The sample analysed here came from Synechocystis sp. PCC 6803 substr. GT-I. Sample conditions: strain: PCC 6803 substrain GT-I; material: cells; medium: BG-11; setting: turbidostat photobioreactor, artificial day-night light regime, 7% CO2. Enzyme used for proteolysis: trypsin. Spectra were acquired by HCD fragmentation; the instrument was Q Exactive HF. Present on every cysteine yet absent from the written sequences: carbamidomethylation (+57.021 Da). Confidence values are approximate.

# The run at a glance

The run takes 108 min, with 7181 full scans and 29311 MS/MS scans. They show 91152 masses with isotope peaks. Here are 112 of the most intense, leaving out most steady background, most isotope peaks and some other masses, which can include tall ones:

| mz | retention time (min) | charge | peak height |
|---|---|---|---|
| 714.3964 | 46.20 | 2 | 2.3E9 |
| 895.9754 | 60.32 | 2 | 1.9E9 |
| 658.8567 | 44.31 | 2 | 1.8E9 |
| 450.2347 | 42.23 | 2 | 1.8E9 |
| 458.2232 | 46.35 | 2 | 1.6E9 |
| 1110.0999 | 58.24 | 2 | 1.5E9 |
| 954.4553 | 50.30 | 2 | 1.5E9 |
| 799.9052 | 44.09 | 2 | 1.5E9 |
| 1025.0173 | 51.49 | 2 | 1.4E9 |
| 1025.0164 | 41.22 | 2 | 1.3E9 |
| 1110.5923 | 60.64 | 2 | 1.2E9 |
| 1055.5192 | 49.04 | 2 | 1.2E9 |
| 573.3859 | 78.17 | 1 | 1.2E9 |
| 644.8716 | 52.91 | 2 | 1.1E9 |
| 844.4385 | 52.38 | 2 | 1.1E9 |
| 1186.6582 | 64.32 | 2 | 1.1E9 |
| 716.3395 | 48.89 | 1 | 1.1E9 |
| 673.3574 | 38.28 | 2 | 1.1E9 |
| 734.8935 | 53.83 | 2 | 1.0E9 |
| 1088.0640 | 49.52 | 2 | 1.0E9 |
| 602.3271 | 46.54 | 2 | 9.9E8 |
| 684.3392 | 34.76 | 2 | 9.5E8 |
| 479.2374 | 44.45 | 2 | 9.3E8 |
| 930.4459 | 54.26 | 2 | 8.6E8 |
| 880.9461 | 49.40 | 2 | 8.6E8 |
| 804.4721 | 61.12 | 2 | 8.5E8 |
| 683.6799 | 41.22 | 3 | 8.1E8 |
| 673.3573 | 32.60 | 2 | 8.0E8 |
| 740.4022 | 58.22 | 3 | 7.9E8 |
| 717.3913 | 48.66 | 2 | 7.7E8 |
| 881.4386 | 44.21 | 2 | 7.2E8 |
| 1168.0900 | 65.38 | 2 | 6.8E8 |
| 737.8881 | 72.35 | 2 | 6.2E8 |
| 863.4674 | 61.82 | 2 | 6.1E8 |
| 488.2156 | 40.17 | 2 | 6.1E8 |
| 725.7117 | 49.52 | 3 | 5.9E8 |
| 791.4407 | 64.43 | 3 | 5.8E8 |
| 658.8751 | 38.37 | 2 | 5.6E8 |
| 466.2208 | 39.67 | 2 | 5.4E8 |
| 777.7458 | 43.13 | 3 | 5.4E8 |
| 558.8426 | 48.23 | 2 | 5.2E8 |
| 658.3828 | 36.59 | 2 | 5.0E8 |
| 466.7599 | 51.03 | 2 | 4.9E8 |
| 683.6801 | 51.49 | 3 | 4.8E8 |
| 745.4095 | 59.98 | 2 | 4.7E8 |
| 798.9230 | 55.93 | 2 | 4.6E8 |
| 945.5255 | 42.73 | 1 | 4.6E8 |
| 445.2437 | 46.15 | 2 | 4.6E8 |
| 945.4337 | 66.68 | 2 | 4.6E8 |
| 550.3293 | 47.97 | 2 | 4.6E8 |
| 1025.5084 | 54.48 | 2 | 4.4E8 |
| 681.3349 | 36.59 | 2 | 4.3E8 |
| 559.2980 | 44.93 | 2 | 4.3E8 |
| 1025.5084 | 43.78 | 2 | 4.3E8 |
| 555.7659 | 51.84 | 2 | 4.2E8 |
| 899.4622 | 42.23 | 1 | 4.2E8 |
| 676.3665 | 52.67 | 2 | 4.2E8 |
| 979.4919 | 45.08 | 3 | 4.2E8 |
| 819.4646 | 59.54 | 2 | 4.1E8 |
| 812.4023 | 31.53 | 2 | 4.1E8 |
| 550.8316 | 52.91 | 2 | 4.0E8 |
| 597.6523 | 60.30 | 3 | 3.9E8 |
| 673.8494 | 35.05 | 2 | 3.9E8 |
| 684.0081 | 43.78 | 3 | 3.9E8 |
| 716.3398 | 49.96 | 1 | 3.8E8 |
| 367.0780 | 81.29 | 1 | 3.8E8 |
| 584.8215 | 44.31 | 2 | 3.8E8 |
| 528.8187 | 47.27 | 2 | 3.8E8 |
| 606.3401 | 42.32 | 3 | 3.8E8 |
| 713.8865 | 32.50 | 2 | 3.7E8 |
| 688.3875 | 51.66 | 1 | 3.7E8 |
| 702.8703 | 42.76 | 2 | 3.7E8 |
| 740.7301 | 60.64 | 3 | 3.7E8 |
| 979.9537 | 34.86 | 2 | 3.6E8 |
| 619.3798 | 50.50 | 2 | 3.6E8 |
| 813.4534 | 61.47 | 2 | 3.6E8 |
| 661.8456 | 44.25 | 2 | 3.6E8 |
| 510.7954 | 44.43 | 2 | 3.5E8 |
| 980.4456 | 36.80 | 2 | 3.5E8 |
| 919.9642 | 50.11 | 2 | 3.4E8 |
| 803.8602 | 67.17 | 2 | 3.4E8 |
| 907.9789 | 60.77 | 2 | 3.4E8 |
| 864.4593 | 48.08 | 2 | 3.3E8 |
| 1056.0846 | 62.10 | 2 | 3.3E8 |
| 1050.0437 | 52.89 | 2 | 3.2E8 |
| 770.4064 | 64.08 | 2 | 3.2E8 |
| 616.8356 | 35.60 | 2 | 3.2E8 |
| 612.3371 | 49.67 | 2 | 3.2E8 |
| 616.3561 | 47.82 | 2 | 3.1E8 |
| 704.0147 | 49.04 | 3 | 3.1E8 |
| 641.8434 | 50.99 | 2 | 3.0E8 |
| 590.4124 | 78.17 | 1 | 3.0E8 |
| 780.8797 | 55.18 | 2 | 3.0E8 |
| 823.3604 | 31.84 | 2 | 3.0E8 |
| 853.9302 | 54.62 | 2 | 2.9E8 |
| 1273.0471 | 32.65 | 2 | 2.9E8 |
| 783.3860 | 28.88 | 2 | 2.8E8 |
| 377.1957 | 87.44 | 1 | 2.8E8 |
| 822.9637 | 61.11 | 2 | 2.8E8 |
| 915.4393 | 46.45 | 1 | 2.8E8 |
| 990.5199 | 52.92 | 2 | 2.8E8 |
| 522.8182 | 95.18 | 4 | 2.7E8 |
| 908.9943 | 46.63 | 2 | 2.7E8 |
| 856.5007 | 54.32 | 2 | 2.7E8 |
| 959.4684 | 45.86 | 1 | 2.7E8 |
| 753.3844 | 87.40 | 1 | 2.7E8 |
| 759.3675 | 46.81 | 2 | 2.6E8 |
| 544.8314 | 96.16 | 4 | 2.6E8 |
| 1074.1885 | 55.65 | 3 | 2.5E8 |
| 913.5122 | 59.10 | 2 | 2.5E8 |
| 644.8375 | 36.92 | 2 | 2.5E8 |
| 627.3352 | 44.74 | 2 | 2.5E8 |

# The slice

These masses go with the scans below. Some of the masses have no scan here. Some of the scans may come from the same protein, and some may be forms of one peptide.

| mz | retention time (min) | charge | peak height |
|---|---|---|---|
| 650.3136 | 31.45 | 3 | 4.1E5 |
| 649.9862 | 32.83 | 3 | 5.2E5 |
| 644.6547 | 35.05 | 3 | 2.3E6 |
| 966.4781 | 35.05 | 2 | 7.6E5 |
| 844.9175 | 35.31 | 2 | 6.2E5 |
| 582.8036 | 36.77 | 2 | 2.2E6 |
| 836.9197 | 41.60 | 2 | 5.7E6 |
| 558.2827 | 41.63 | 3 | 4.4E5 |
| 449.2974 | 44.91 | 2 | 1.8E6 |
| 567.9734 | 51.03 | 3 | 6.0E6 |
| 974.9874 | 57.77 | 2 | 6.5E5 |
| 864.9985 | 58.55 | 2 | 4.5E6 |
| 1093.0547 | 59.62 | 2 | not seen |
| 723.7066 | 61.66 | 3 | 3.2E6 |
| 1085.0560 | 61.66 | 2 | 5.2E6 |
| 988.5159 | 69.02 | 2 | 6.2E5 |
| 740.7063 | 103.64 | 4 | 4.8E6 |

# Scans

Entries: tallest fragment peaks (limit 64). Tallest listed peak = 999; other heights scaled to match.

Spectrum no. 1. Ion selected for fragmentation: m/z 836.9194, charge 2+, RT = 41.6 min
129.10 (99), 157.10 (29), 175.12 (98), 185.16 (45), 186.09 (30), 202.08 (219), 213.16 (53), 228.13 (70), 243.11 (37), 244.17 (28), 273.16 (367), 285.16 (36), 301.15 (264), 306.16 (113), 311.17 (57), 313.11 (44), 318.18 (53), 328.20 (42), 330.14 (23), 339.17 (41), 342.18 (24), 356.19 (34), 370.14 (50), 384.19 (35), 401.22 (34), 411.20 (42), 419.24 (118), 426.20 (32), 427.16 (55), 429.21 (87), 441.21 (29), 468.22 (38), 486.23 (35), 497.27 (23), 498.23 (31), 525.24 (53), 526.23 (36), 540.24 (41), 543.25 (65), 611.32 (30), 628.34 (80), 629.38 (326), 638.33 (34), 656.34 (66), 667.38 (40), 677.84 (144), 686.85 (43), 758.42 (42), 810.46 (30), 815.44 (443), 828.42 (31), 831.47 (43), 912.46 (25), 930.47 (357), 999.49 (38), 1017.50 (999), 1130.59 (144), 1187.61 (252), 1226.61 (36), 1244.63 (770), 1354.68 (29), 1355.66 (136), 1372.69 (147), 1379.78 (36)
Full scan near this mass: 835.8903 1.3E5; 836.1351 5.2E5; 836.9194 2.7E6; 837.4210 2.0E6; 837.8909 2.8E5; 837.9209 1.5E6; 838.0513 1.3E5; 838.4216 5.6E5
First choice: SGGVQGGISN(deam)GEPIIMR
Confidence: 0.99
Source protein: Chorismate synthase (aroC, P23353)
Labelled peaks: 129.10 (internal-GV-CO); 157.10 (internal-GV); 175.12 (y1); 186.09 (internal-QG); 202.08 (b3); 228.13 (internal-VQ); 243.11 (internal-QGG); 273.16 (a4); 285.16 (internal-GVQ); 301.15 (b4); 306.16 (y2); 342.18 (internal-GGVQ); 356.19 (internal-QGGI); 401.22 (a5); 411.20 (b5-H2O); 419.24 (y3); 429.21 (b5); 468.22 (b6-H2O); 486.23 (b6); 525.24 (b7-H2O); 526.23 (b7-NH3); 543.25 (b7); 628.34 (a8); 629.38 (y5); 638.33 (b8-H2O); 656.34 (b8); 677.84 (y13-H2O++); 686.85 (y13++); 758.42 (y6); 815.44 (y7); 912.46 (y8-H2O); 930.47 (y8); 999.49 (y9-H2O); 1017.50 (y9); 1130.59 (y10); 1187.61 (y11); 1226.61 (y12-H2O); 1244.63 (y12); 1354.68 (y13-H2O); 1355.66 (y13-NH3); 1372.69 (y13)

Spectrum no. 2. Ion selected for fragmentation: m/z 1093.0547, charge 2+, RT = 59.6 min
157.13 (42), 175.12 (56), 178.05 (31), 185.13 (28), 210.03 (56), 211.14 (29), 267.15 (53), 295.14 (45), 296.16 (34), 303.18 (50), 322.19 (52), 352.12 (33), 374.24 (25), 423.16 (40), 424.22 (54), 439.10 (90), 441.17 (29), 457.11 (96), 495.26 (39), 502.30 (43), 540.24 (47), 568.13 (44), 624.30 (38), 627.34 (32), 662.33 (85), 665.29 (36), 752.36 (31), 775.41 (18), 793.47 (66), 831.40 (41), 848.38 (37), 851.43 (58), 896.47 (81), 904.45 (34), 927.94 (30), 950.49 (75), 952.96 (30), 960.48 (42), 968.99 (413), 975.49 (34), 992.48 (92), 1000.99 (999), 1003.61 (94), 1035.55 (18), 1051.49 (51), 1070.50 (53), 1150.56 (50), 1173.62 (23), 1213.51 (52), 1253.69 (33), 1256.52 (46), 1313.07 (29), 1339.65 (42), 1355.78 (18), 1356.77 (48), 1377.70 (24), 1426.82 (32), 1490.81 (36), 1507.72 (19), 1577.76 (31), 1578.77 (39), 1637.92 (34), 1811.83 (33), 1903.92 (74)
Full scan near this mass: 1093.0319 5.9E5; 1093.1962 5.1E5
First choice: ALPPTQAEQVVM(ox)EICQNLK
Confidence: 0.99
Source protein: Slr1342 protein (slr1342, P74079)
Labelled peaks: 157.13 (a2); 185.13 (b2); 296.16 (internal-PPT); 374.24 (y3); 424.22 (internal-PPTQ); 495.26 (internal-PPTQA); 502.30 (y4); 624.30 (internal-PPTQAE); 662.33 (y5); 775.41 (y6); 904.45 (y7); 968.99 (y17-CH4SO++); 992.48 (y17-NH3++); 1000.99 (y17++); 1035.55 (b10); 1051.49 (y8); 1150.56 (y9); 1377.70 (y11); 1577.76 (y13); 1578.77 (y13 iso1); 1903.92 (y16)

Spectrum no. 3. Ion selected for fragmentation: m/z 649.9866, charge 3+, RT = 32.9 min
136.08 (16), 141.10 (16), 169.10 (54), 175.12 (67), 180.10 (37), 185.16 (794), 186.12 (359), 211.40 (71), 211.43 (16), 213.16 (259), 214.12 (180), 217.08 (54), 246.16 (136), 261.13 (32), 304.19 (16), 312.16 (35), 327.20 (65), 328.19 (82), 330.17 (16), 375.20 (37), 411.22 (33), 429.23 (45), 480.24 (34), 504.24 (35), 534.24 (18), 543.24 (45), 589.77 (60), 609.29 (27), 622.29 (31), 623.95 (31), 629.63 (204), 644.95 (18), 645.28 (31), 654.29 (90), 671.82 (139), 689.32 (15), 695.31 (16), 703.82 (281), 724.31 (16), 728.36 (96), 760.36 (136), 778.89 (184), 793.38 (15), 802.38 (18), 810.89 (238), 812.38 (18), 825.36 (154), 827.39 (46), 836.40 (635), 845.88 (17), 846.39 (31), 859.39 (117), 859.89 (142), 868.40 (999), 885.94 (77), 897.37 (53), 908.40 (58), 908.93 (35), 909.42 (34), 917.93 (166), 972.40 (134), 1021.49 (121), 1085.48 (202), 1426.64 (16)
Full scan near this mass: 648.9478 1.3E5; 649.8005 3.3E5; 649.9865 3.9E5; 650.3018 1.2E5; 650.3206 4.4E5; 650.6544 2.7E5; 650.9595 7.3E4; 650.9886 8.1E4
First choice: LVDTLVERGEM(ox)NAEEAR
Confidence: 0.99
Source protein: Slr0455 protein (slr0455, P74694)
Labelled peaks: 175.12 (y1); 185.16 (a2); 213.16 (b2); 217.08 (internal-DT); 246.16 (y2); 312.16 (internal-DTL-H2O); 328.19 (b3); 330.17 (internal-DTL); 375.20 (y3); 411.22 (b4-H2O); 429.23 (b4); 504.24 (y4); 589.77 (y10++); 622.29 (y11-CH4SO++); 645.28 (y11-H2O++); 654.29 (y11++); 671.82 (y12-CH4SO++); 689.32 (y6); 695.31 (y12-NH3++); 703.82 (y12++); 728.36 (y13-CH4SO++); 760.36 (y13++); 778.89 (y14-CH4SO++); 810.89 (y14++); 836.40 (y15-CH4SO++); 859.39 (y15-H2O++); 859.89 (y15-NH3++); 868.40 (y15++); 885.94 (y16-CH4SO++); 908.93 (y16-H2O++); 909.42 (y16-NH3++); 917.93 (y16++)

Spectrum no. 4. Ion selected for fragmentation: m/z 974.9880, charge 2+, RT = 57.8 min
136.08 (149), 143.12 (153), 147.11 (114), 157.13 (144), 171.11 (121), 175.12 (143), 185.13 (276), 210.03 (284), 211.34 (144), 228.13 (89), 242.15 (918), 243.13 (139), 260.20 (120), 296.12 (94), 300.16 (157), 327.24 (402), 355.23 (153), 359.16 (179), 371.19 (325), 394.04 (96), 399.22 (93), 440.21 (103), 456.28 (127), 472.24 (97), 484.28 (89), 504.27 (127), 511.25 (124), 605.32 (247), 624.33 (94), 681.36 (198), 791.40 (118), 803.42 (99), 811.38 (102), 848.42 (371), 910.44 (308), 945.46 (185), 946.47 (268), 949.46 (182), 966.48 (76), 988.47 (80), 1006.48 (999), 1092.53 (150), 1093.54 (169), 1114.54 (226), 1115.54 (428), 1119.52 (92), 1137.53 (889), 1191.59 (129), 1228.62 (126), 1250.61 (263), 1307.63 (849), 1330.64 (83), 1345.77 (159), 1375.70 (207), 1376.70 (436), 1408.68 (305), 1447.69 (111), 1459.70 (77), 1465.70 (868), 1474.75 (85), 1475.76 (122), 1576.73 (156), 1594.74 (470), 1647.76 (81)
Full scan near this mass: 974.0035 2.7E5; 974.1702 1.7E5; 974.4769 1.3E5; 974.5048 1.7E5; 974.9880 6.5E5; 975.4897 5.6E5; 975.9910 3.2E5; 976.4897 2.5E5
First choice: IAGLEGTGLMGTGWTDELK
Confidence: 0.99
Source protein: Pyridine nucleotide-disulfide oxidoreductase domain-containing protein 2 (crtO, Q55808)
Labelled peaks: 143.12 (internal-GL-CO); 147.11 (y1); 157.13 (a2); 171.11 (internal-GL); 185.13 (b2); 242.15 (b3); 243.13 (internal-LE); 260.20 (y2); 300.16 (internal-GLE); 327.24 (a4); 355.23 (b4); 371.19 (internal-AGLE); 456.28 (a5); 484.28 (b5); 504.27 (y4); 605.32 (y5); 624.33 (b7-H2O); 681.36 (b8-H2O); 791.40 (y6); 848.42 (y7); 949.46 (y8); 966.48 (prec-NH3++); 988.47 (y9-H2O); 1006.48 (y9); 1119.52 (y10-H2O); 1137.53 (y10); 1250.61 (y11); 1307.63 (y12); 1408.68 (y13); 1447.69 (y14-H2O); 1465.70 (y14); 1576.73 (y15-H2O); 1594.74 (y15)

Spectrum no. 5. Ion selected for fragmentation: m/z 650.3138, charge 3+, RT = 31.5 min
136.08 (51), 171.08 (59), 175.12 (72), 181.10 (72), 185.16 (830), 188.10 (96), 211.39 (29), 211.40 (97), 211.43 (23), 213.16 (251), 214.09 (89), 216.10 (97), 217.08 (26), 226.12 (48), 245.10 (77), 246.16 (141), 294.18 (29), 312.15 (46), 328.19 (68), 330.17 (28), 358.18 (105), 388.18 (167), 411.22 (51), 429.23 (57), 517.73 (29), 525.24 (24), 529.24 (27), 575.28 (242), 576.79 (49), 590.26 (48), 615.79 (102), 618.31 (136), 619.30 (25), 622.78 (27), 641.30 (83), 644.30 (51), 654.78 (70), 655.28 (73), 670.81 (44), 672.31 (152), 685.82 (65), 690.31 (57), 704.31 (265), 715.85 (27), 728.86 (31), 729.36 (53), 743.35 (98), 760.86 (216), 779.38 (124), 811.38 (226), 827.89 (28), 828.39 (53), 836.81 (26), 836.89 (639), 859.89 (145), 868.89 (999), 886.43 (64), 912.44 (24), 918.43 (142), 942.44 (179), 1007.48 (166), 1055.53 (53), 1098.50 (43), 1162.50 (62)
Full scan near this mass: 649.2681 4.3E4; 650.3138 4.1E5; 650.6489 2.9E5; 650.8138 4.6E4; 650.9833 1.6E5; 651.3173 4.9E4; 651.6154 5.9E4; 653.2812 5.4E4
Against scan 3, this peptide measures about 0.98 Da heavier. The peaks in common include scan 3's b2, b3, b4, y1 and y2. Moved by the same mass, divided by the ion's charge: that scan's y6 to 690.31, y10++ to 590.26, y11++ to 654.78, y12++ to 704.31, y13++ to 760.86.
First choice: LVDTLVERGEM(ox)N(deam)AEEAR
Confidence: 0.99
Source protein: Slr0455 protein (slr0455, P74694)
Labelled peaks: 175.12 (y1); 185.16 (a2); 188.10 (y3++); 213.16 (b2); 217.08 (internal-DT); 246.16 (y2); 312.15 (internal-DTL-H2O); 328.19 (b3); 330.17 (internal-DTL); 411.22 (b4-H2O); 429.23 (b4); 575.28 (y5); 590.26 (y10++); 622.78 (y11-CH4SO++); 654.78 (y11++); 655.28 (y11++ iso1); 672.31 (y12-CH4SO++); 690.31 (y6); 704.31 (y12++); 728.86 (y13-CH4SO++); 729.36 (y13-CH4SO++ iso1); 760.86 (y13++); 779.38 (y14-CH4SO++); 811.38 (y14++); 836.89 (y15-CH4SO++); 859.89 (y15-H2O++); 868.89 (y15++); 886.43 (y16-CH4SO++); 918.43 (y16++)

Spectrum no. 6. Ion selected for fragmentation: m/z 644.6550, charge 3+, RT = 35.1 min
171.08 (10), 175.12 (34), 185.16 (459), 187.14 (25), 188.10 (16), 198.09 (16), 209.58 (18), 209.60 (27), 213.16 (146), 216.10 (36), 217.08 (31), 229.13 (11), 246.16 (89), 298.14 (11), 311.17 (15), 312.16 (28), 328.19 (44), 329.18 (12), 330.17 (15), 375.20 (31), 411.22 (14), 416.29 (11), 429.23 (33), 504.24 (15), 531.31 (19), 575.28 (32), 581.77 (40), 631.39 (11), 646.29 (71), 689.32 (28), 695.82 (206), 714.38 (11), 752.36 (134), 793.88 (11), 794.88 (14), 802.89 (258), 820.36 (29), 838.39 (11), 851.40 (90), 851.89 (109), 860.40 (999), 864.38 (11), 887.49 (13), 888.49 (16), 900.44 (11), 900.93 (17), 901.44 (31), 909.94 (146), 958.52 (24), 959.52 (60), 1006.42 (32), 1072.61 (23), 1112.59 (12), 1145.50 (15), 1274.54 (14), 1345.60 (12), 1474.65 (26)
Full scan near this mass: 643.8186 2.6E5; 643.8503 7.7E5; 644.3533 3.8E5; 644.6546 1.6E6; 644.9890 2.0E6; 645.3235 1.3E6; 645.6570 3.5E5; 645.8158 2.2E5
Relative to scan 3, this peptide measures about 15.99 Da lighter. Shared peaks include that scan's b2, b3, b4, y1, y2, y3, y4 and y6. Shifted by that mass, divided by the ion's charge: scan 3's y10++ to 581.77, y11++ to 646.29, y12++ to 695.82, y13++ to 752.36, y14++ to 802.89.
First choice: LVDTLVERGEMNAEEAR
Confidence: 0.99
Source protein: Slr0455 protein (slr0455, P74694)
Labelled peaks: 175.12 (y1); 185.16 (a2); 188.10 (y3++); 213.16 (b2); 217.08 (internal-DT); 229.13 (y2-NH3); 246.16 (y2); 312.16 (internal-DTL-H2O); 328.19 (b3); 330.17 (internal-DTL); 375.20 (y3); 411.22 (b4-H2O); 429.23 (b4); 504.24 (y4); 575.28 (y5); 581.77 (y10++); 646.29 (y11++); 689.32 (y6); 695.82 (y12++); 752.36 (y13++); 793.88 (y14-H2O++); 802.89 (y14++); 820.36 (y7); 851.40 (y15-H2O++); 851.89 (y15-NH3++); 860.40 (y15++); 900.93 (y16-H2O++); 901.44 (y16-H2O++ iso1); 909.94 (y16++); 1006.42 (y9); 1112.59 (b10); 1145.50 (y10-NH3); 1274.54 (y11-NH3)

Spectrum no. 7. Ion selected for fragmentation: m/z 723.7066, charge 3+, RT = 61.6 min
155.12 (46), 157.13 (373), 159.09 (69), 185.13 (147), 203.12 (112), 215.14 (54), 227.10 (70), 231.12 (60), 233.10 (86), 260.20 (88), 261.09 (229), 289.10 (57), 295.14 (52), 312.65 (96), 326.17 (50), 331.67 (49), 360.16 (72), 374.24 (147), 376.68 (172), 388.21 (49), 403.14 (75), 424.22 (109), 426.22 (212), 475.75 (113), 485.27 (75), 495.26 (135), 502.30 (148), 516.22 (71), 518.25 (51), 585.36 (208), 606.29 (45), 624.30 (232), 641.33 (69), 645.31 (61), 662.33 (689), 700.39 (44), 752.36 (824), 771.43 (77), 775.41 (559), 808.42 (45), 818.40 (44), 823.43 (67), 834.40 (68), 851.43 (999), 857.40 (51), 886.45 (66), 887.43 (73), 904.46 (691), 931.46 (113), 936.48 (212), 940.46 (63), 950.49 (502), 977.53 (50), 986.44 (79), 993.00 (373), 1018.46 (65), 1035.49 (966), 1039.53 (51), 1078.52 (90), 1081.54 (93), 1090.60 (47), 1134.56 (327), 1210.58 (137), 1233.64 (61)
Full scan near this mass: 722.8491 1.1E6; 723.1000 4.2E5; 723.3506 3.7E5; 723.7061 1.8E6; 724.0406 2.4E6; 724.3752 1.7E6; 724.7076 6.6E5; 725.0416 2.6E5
Compared with scan 2, the neutral mass is about 16.00 Da lighter. Recurring here: scan 2's b2, y3, y4, y5, y6 and y7. Moved by the same mass, divided by the ion's charge: that scan's y8 to 1035.49, y9 to 1134.56, y17++ to 993.00.
First choice: ALPPTQAEQVVMEICQNLK
Confidence: 0.99
Source protein: Slr1342 protein (slr1342, P74079)
Labelled peaks: 157.13 (a2); 185.13 (b2); 203.12 (internal-VM-CO); 231.12 (internal-VM); 233.10 (internal-ME-CO); 260.20 (y2); 261.09 (internal-ME); 289.10 (internal-CQ); 331.67 (y5++); 360.16 (internal-VME); 374.24 (y3); 388.21 (y6++); 403.14 (internal-CQN); 424.22 (internal-PPTQ); 485.27 (y4-NH3); 495.26 (internal-PPTQA); 502.30 (y4); 516.22 (internal-ICQN); 518.25 (y8++); 624.30 (internal-PPTQAE); 645.31 (y5-NH3); 662.33 (y5); 775.41 (y6); 808.42 (b8); 886.45 (y7-H2O); 887.43 (y7-NH3); 904.46 (y7); 936.48 (b9); 993.00 (y17++); 1018.46 (y8-NH3); 1035.49 (y8); 1134.56 (y9); 1233.64 (y10)

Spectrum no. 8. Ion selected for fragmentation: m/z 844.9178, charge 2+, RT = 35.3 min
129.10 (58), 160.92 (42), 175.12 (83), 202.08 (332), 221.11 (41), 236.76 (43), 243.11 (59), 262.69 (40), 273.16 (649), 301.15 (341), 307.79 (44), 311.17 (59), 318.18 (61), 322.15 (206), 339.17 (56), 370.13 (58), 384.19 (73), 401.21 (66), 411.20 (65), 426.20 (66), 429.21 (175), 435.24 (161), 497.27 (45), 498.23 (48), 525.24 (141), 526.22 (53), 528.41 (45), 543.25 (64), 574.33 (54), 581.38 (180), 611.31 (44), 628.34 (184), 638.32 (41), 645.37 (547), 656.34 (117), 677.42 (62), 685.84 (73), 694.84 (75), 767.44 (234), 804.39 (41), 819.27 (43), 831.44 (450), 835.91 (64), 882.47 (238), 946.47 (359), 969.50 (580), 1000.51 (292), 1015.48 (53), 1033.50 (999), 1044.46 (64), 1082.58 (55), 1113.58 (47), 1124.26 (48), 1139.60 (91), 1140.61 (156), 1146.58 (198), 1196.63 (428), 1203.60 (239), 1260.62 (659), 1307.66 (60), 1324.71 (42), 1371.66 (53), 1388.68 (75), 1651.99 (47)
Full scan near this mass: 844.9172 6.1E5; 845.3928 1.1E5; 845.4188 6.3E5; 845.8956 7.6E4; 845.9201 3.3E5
Compared with scan 1, the neutral mass is about 16.00 Da heavier. Recurring here: that scan's b3, b4, b5, b7, b8 and y1. Shifted by that mass: that scan's y2 to 322.15, y3 to 435.24, y5 to 645.37, y7 to 831.44, y8 to 946.47.
First choice: SGGVQGGISN(deam)GEPIIM(ox)R
Confidence: 0.99
Source protein: Chorismate synthase (aroC, P23353)
Labelled peaks: 175.12 (y1); 202.08 (b3); 243.11 (internal-QGG); 273.16 (a4); 301.15 (b4); 322.15 (y2); 401.21 (a5); 411.20 (b5-H2O); 429.21 (b5); 435.24 (y3); 525.24 (b7-H2O); 526.22 (b7-NH3); 543.25 (b7); 581.38 (y5-CH4SO); 628.34 (a8); 638.32 (b8-H2O); 645.37 (y5); 656.34 (b8); 685.84 (y13-H2O++); 694.84 (y13++); 767.44 (y7-CH4SO); 831.44 (y7); 835.91 (prec-H2O++); 882.47 (y8-CH4SO); 946.47 (y8); 969.50 (y9-CH4SO); 1015.48 (y9-H2O); 1033.50 (y9); 1044.46 (b12); 1082.58 (y10-CH4SO); 1139.60 (y11-CH4SO); 1146.58 (y10); 1196.63 (y12-CH4SO); 1203.60 (y11); 1260.62 (y12); 1371.66 (y13-NH3); 1388.68 (y13)

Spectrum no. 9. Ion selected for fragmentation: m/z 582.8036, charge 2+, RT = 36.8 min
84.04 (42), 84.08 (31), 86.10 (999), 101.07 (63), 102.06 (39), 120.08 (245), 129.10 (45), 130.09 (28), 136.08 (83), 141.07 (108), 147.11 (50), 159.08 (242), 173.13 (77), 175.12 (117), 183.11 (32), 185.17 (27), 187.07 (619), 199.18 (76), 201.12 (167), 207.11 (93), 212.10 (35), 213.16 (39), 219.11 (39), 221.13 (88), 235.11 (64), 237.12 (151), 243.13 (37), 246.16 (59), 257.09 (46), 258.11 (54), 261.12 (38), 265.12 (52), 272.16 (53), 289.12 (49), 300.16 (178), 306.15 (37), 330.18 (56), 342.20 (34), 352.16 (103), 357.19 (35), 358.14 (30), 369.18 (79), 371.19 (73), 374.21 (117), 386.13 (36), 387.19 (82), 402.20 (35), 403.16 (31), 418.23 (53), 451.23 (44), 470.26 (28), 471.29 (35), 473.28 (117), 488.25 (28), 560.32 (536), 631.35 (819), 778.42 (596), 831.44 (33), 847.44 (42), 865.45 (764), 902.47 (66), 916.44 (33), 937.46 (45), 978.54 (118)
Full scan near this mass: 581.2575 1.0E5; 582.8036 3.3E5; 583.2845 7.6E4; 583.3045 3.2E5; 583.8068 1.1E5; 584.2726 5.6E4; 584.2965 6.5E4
First choice: GELSFASVQAR
Confidence: 0.99
Source protein: Slr1342 protein (slr1342, P74079)
Labelled peaks: 84.04 (Imm-E-H2O); 86.10 (Imm-L/I); 101.07 (Imm-Q); 102.06 (Imm-E); 120.08 (Imm-F); 159.08 (a2); 173.13 (internal-LS-CO); 175.12 (y1); 183.11 (internal-LS-H2O); 187.07 (b2); 201.12 (internal-LS); 207.11 (internal-SF-CO); 219.11 (internal-FA); 235.11 (internal-SF); 243.13 (internal-EL); 246.16 (y2); 272.16 (a3); 300.16 (b3); 306.15 (internal-SFA); 357.19 (y3-NH3); 369.18 (b4-H2O); 374.21 (y3); 387.19 (b4); 473.28 (y4); 560.32 (y5); 631.35 (y6); 778.42 (y7); 847.44 (y8-H2O); 865.45 (y8); 978.54 (y9)

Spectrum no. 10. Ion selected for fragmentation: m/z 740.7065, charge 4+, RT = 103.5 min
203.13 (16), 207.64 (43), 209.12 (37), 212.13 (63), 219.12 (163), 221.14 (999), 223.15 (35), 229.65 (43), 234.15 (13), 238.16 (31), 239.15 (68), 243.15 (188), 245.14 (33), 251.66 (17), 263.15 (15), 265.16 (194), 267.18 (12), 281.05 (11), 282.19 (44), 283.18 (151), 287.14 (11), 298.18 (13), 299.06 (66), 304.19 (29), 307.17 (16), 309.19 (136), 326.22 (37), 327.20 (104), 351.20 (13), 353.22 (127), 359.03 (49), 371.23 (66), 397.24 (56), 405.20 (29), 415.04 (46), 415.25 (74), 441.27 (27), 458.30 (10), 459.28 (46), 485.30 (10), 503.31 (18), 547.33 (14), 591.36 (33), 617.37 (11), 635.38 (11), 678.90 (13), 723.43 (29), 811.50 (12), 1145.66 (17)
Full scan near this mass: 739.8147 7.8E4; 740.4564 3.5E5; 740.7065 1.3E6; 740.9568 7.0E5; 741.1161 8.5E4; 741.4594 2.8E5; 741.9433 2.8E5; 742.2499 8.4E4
First choice: none found

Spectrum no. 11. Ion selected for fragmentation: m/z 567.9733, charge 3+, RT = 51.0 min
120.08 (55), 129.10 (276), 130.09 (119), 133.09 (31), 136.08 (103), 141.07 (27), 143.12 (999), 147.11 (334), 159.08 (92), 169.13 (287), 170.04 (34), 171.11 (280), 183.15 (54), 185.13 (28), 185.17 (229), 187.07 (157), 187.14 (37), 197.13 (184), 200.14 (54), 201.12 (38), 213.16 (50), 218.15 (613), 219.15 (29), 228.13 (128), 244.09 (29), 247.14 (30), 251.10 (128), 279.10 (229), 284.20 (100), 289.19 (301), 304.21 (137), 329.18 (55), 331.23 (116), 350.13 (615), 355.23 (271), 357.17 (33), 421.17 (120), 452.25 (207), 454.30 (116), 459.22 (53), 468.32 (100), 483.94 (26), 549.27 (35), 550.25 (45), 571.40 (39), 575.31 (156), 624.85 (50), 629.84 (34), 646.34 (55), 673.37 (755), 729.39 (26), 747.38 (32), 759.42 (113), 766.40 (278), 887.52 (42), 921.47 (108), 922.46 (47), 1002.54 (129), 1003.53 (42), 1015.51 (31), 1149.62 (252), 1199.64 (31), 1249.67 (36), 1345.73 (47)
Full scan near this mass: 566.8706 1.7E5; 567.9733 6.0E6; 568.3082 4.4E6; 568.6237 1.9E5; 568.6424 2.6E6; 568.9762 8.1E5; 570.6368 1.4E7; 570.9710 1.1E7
First choice: GLGEPVFDKLEADLAK
Confidence: 0.99
Source protein: Chorismate synthase (aroC, P23353)
Labelled peaks: 120.08 (Imm-F); 129.10 (y1-H2O); 130.09 (y1-NH3); 143.12 (a2); 147.11 (y1); 159.08 (internal-GE-CO); 169.13 (internal-PV-CO); 171.11 (b2); 185.13 (internal-LA); 187.07 (internal-GE); 197.13 (internal-PV); 200.14 (a3); 201.12 (y2-NH3); 218.15 (y2); 219.15 (internal-VF-CO); 228.13 (b3); 247.14 (internal-VF); 329.18 (a4); 331.23 (y3); 357.17 (b4); 459.22 (internal-PVFD); 575.31 (y10++); 624.85 (y11++); 646.34 (y6); 673.37 (y12++); 759.42 (y7); 766.40 (y14++); 887.52 (y8); 1002.54 (y9); 1149.62 (y10); 1345.73 (y12)

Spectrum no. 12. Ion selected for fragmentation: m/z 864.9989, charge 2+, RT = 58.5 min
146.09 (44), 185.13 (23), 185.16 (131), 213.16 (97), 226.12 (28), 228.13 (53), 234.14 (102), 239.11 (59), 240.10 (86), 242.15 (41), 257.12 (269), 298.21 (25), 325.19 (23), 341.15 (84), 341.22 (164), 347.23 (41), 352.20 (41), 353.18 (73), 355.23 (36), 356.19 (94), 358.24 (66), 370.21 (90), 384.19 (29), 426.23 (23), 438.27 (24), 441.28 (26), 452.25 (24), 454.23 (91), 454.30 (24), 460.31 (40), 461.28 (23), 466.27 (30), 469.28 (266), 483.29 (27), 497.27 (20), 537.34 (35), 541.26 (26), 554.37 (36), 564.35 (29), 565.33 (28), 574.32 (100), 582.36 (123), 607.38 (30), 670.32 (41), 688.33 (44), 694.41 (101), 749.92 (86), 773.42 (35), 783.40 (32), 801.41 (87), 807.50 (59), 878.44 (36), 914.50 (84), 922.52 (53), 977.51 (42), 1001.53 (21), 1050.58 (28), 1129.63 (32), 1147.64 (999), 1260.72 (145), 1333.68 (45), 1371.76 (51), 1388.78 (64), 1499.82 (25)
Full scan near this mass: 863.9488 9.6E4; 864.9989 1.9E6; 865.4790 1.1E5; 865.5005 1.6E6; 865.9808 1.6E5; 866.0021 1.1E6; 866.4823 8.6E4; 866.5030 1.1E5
First choice: IVQQLPQDISFLISK
Confidence: 0.99
Source protein: Slr1342 protein (slr1342, P74079)
Labelled peaks: 185.16 (a2); 213.16 (b2); 226.12 (internal-PQ); 228.13 (internal-VQ); 234.14 (y2); 242.15 (internal-QL); 257.12 (internal-QQ); 341.15 (internal-PQD); 341.22 (b3); 347.23 (y3); 356.19 (internal-VQQ); 370.21 (internal-QQL); 441.28 (a4); 452.25 (b4-NH3); 454.23 (internal-LPQD); 460.31 (y4); 461.28 (internal-ISFL); 469.28 (b4); 541.26 (internal-PQDIS); 554.37 (a5); 564.35 (b5-H2O); 565.33 (b5-NH3); 574.32 (y10++); 582.36 (b5); 607.38 (y5); 688.33 (internal-PQDISF); 694.41 (y6); 749.92 (y13-H2O++); 807.50 (y7); 922.52 (y8); 1050.58 (y9); 1129.63 (y10-H2O); 1147.64 (y10); 1260.72 (y11); 1371.76 (y12-NH3); 1388.78 (y12); 1499.82 (y13-NH3)

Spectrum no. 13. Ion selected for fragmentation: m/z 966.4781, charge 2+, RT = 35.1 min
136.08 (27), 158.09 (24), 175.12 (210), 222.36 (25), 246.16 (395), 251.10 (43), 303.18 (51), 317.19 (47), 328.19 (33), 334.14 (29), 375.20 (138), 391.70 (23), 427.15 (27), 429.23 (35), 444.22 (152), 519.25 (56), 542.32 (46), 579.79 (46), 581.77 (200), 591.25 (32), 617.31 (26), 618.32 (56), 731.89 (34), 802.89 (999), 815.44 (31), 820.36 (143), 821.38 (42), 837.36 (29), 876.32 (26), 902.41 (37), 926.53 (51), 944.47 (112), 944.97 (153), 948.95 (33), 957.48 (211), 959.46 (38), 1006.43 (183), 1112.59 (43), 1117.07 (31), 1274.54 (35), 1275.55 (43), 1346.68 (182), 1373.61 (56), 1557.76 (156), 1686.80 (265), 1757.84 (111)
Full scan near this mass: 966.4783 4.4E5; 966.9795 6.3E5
The same neutral mass as scan 6, in a different charge state and at about the same time. Shared peaks include scan 6's b10, y1, y2, y3, y7, y9, y10++ and y14++.
First choice: LVDTLVERGEMNAEEAR
Confidence: 0.99
Source protein: Slr0455 protein (slr0455, P74694)
Labelled peaks: 158.09 (y1-NH3); 175.12 (y1); 246.16 (y2); 328.19 (b3); 375.20 (y3); 429.23 (b4); 542.32 (b5); 581.77 (y10++); 802.89 (y14++); 820.36 (y7); 926.53 (b8); 957.48 (prec-H2O++); 1006.43 (y9); 1112.59 (b10); 1274.54 (y11-NH3); 1275.55 (y11-NH3 iso1); 1373.61 (y12-NH3); 1557.76 (b14); 1686.80 (b15); 1757.84 (b16)

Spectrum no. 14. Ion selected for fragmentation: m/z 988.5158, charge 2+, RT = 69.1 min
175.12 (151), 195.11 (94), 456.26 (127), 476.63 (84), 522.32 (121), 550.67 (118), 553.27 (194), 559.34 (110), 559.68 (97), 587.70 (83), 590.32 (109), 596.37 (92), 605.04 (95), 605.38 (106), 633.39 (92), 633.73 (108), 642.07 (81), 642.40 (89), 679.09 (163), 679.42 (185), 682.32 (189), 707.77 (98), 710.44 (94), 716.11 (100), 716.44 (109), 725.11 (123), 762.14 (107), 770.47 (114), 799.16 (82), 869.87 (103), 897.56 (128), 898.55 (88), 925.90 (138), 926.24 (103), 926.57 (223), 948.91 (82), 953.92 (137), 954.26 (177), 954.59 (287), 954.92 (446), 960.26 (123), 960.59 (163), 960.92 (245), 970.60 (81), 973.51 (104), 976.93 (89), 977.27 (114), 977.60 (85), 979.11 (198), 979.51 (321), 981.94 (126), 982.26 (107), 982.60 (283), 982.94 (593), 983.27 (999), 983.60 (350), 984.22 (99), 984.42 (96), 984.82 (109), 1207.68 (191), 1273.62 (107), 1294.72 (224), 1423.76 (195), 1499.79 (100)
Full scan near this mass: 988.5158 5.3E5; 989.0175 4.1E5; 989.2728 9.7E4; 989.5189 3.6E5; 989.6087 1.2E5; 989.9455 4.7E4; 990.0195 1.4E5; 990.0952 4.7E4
First choice: (pyro)-QGLRDESPIFFILSNTR
Confidence: 0.90
Source protein: Slr1342 protein (slr1342, P74079)
Labelled peaks: 175.12 (y1); 553.27 (b5); 590.32 (y5); 682.32 (b6); 979.51 (prec-H2O++); 1207.68 (y10); 1273.62 (b11); 1294.72 (y11); 1423.76 (y12); 1499.79 (b13)

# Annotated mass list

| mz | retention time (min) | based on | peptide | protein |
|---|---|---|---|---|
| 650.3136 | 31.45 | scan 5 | LVDTLVERGEM(ox)N(deam)AEEAR | Slr0455 protein (P74694) |
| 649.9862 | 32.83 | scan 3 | LVDTLVERGEM(ox)NAEEAR | Slr0455 protein (P74694) |
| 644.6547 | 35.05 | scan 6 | LVDTLVERGEMNAEEAR | Slr0455 protein (P74694) |
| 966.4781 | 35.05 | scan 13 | LVDTLVERGEMNAEEAR | Slr0455 protein (P74694) |
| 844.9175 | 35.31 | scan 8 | SGGVQGGISN(deam)GEPIIM(ox)R | aroC |
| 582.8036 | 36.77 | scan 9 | GELSFASVQAR | Slr1342 protein (P74079) |
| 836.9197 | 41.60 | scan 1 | SGGVQGGISN(deam)GEPIIMR | aroC |
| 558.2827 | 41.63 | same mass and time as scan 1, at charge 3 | SGGVQGGISN(deam)GEPIIMR | aroC |
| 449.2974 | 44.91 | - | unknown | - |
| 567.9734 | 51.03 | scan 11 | GLGEPVFDKLEADLAK | aroC |
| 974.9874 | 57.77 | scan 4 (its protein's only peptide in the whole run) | IAGLEGTGLMGTGWTDELK | crtO (rests on one peptide) |
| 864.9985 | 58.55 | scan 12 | IVQQLPQDISFLISK | Slr1342 protein (P74079) |
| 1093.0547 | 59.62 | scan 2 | ALPPTQAEQVVM(ox)EICQNLK | Slr1342 protein (P74079) |
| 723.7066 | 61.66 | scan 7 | ALPPTQAEQVVMEICQNLK | Slr1342 protein (P74079) |
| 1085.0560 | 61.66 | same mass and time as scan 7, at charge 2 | ALPPTQAEQVVMEICQNLK | Slr1342 protein (P74079) |
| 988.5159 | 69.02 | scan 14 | (pyro)-QGLRDESPIFFILSNTR | Slr1342 protein (P74079) |
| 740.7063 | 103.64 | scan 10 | unknown | - |

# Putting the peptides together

- Scans 1, 8 and 11: 2 peptides of Chorismate synthase (aroC, P23353). These scans cover residues 220-235 and 281-297 of its 362 residues.
- Scans 2, 7, 9, 12 and 14: 4 peptides of Slr1342 protein (slr1342, P74079). These scans cover residues 36-71, 336-346 and 360-374 of its 445 residues.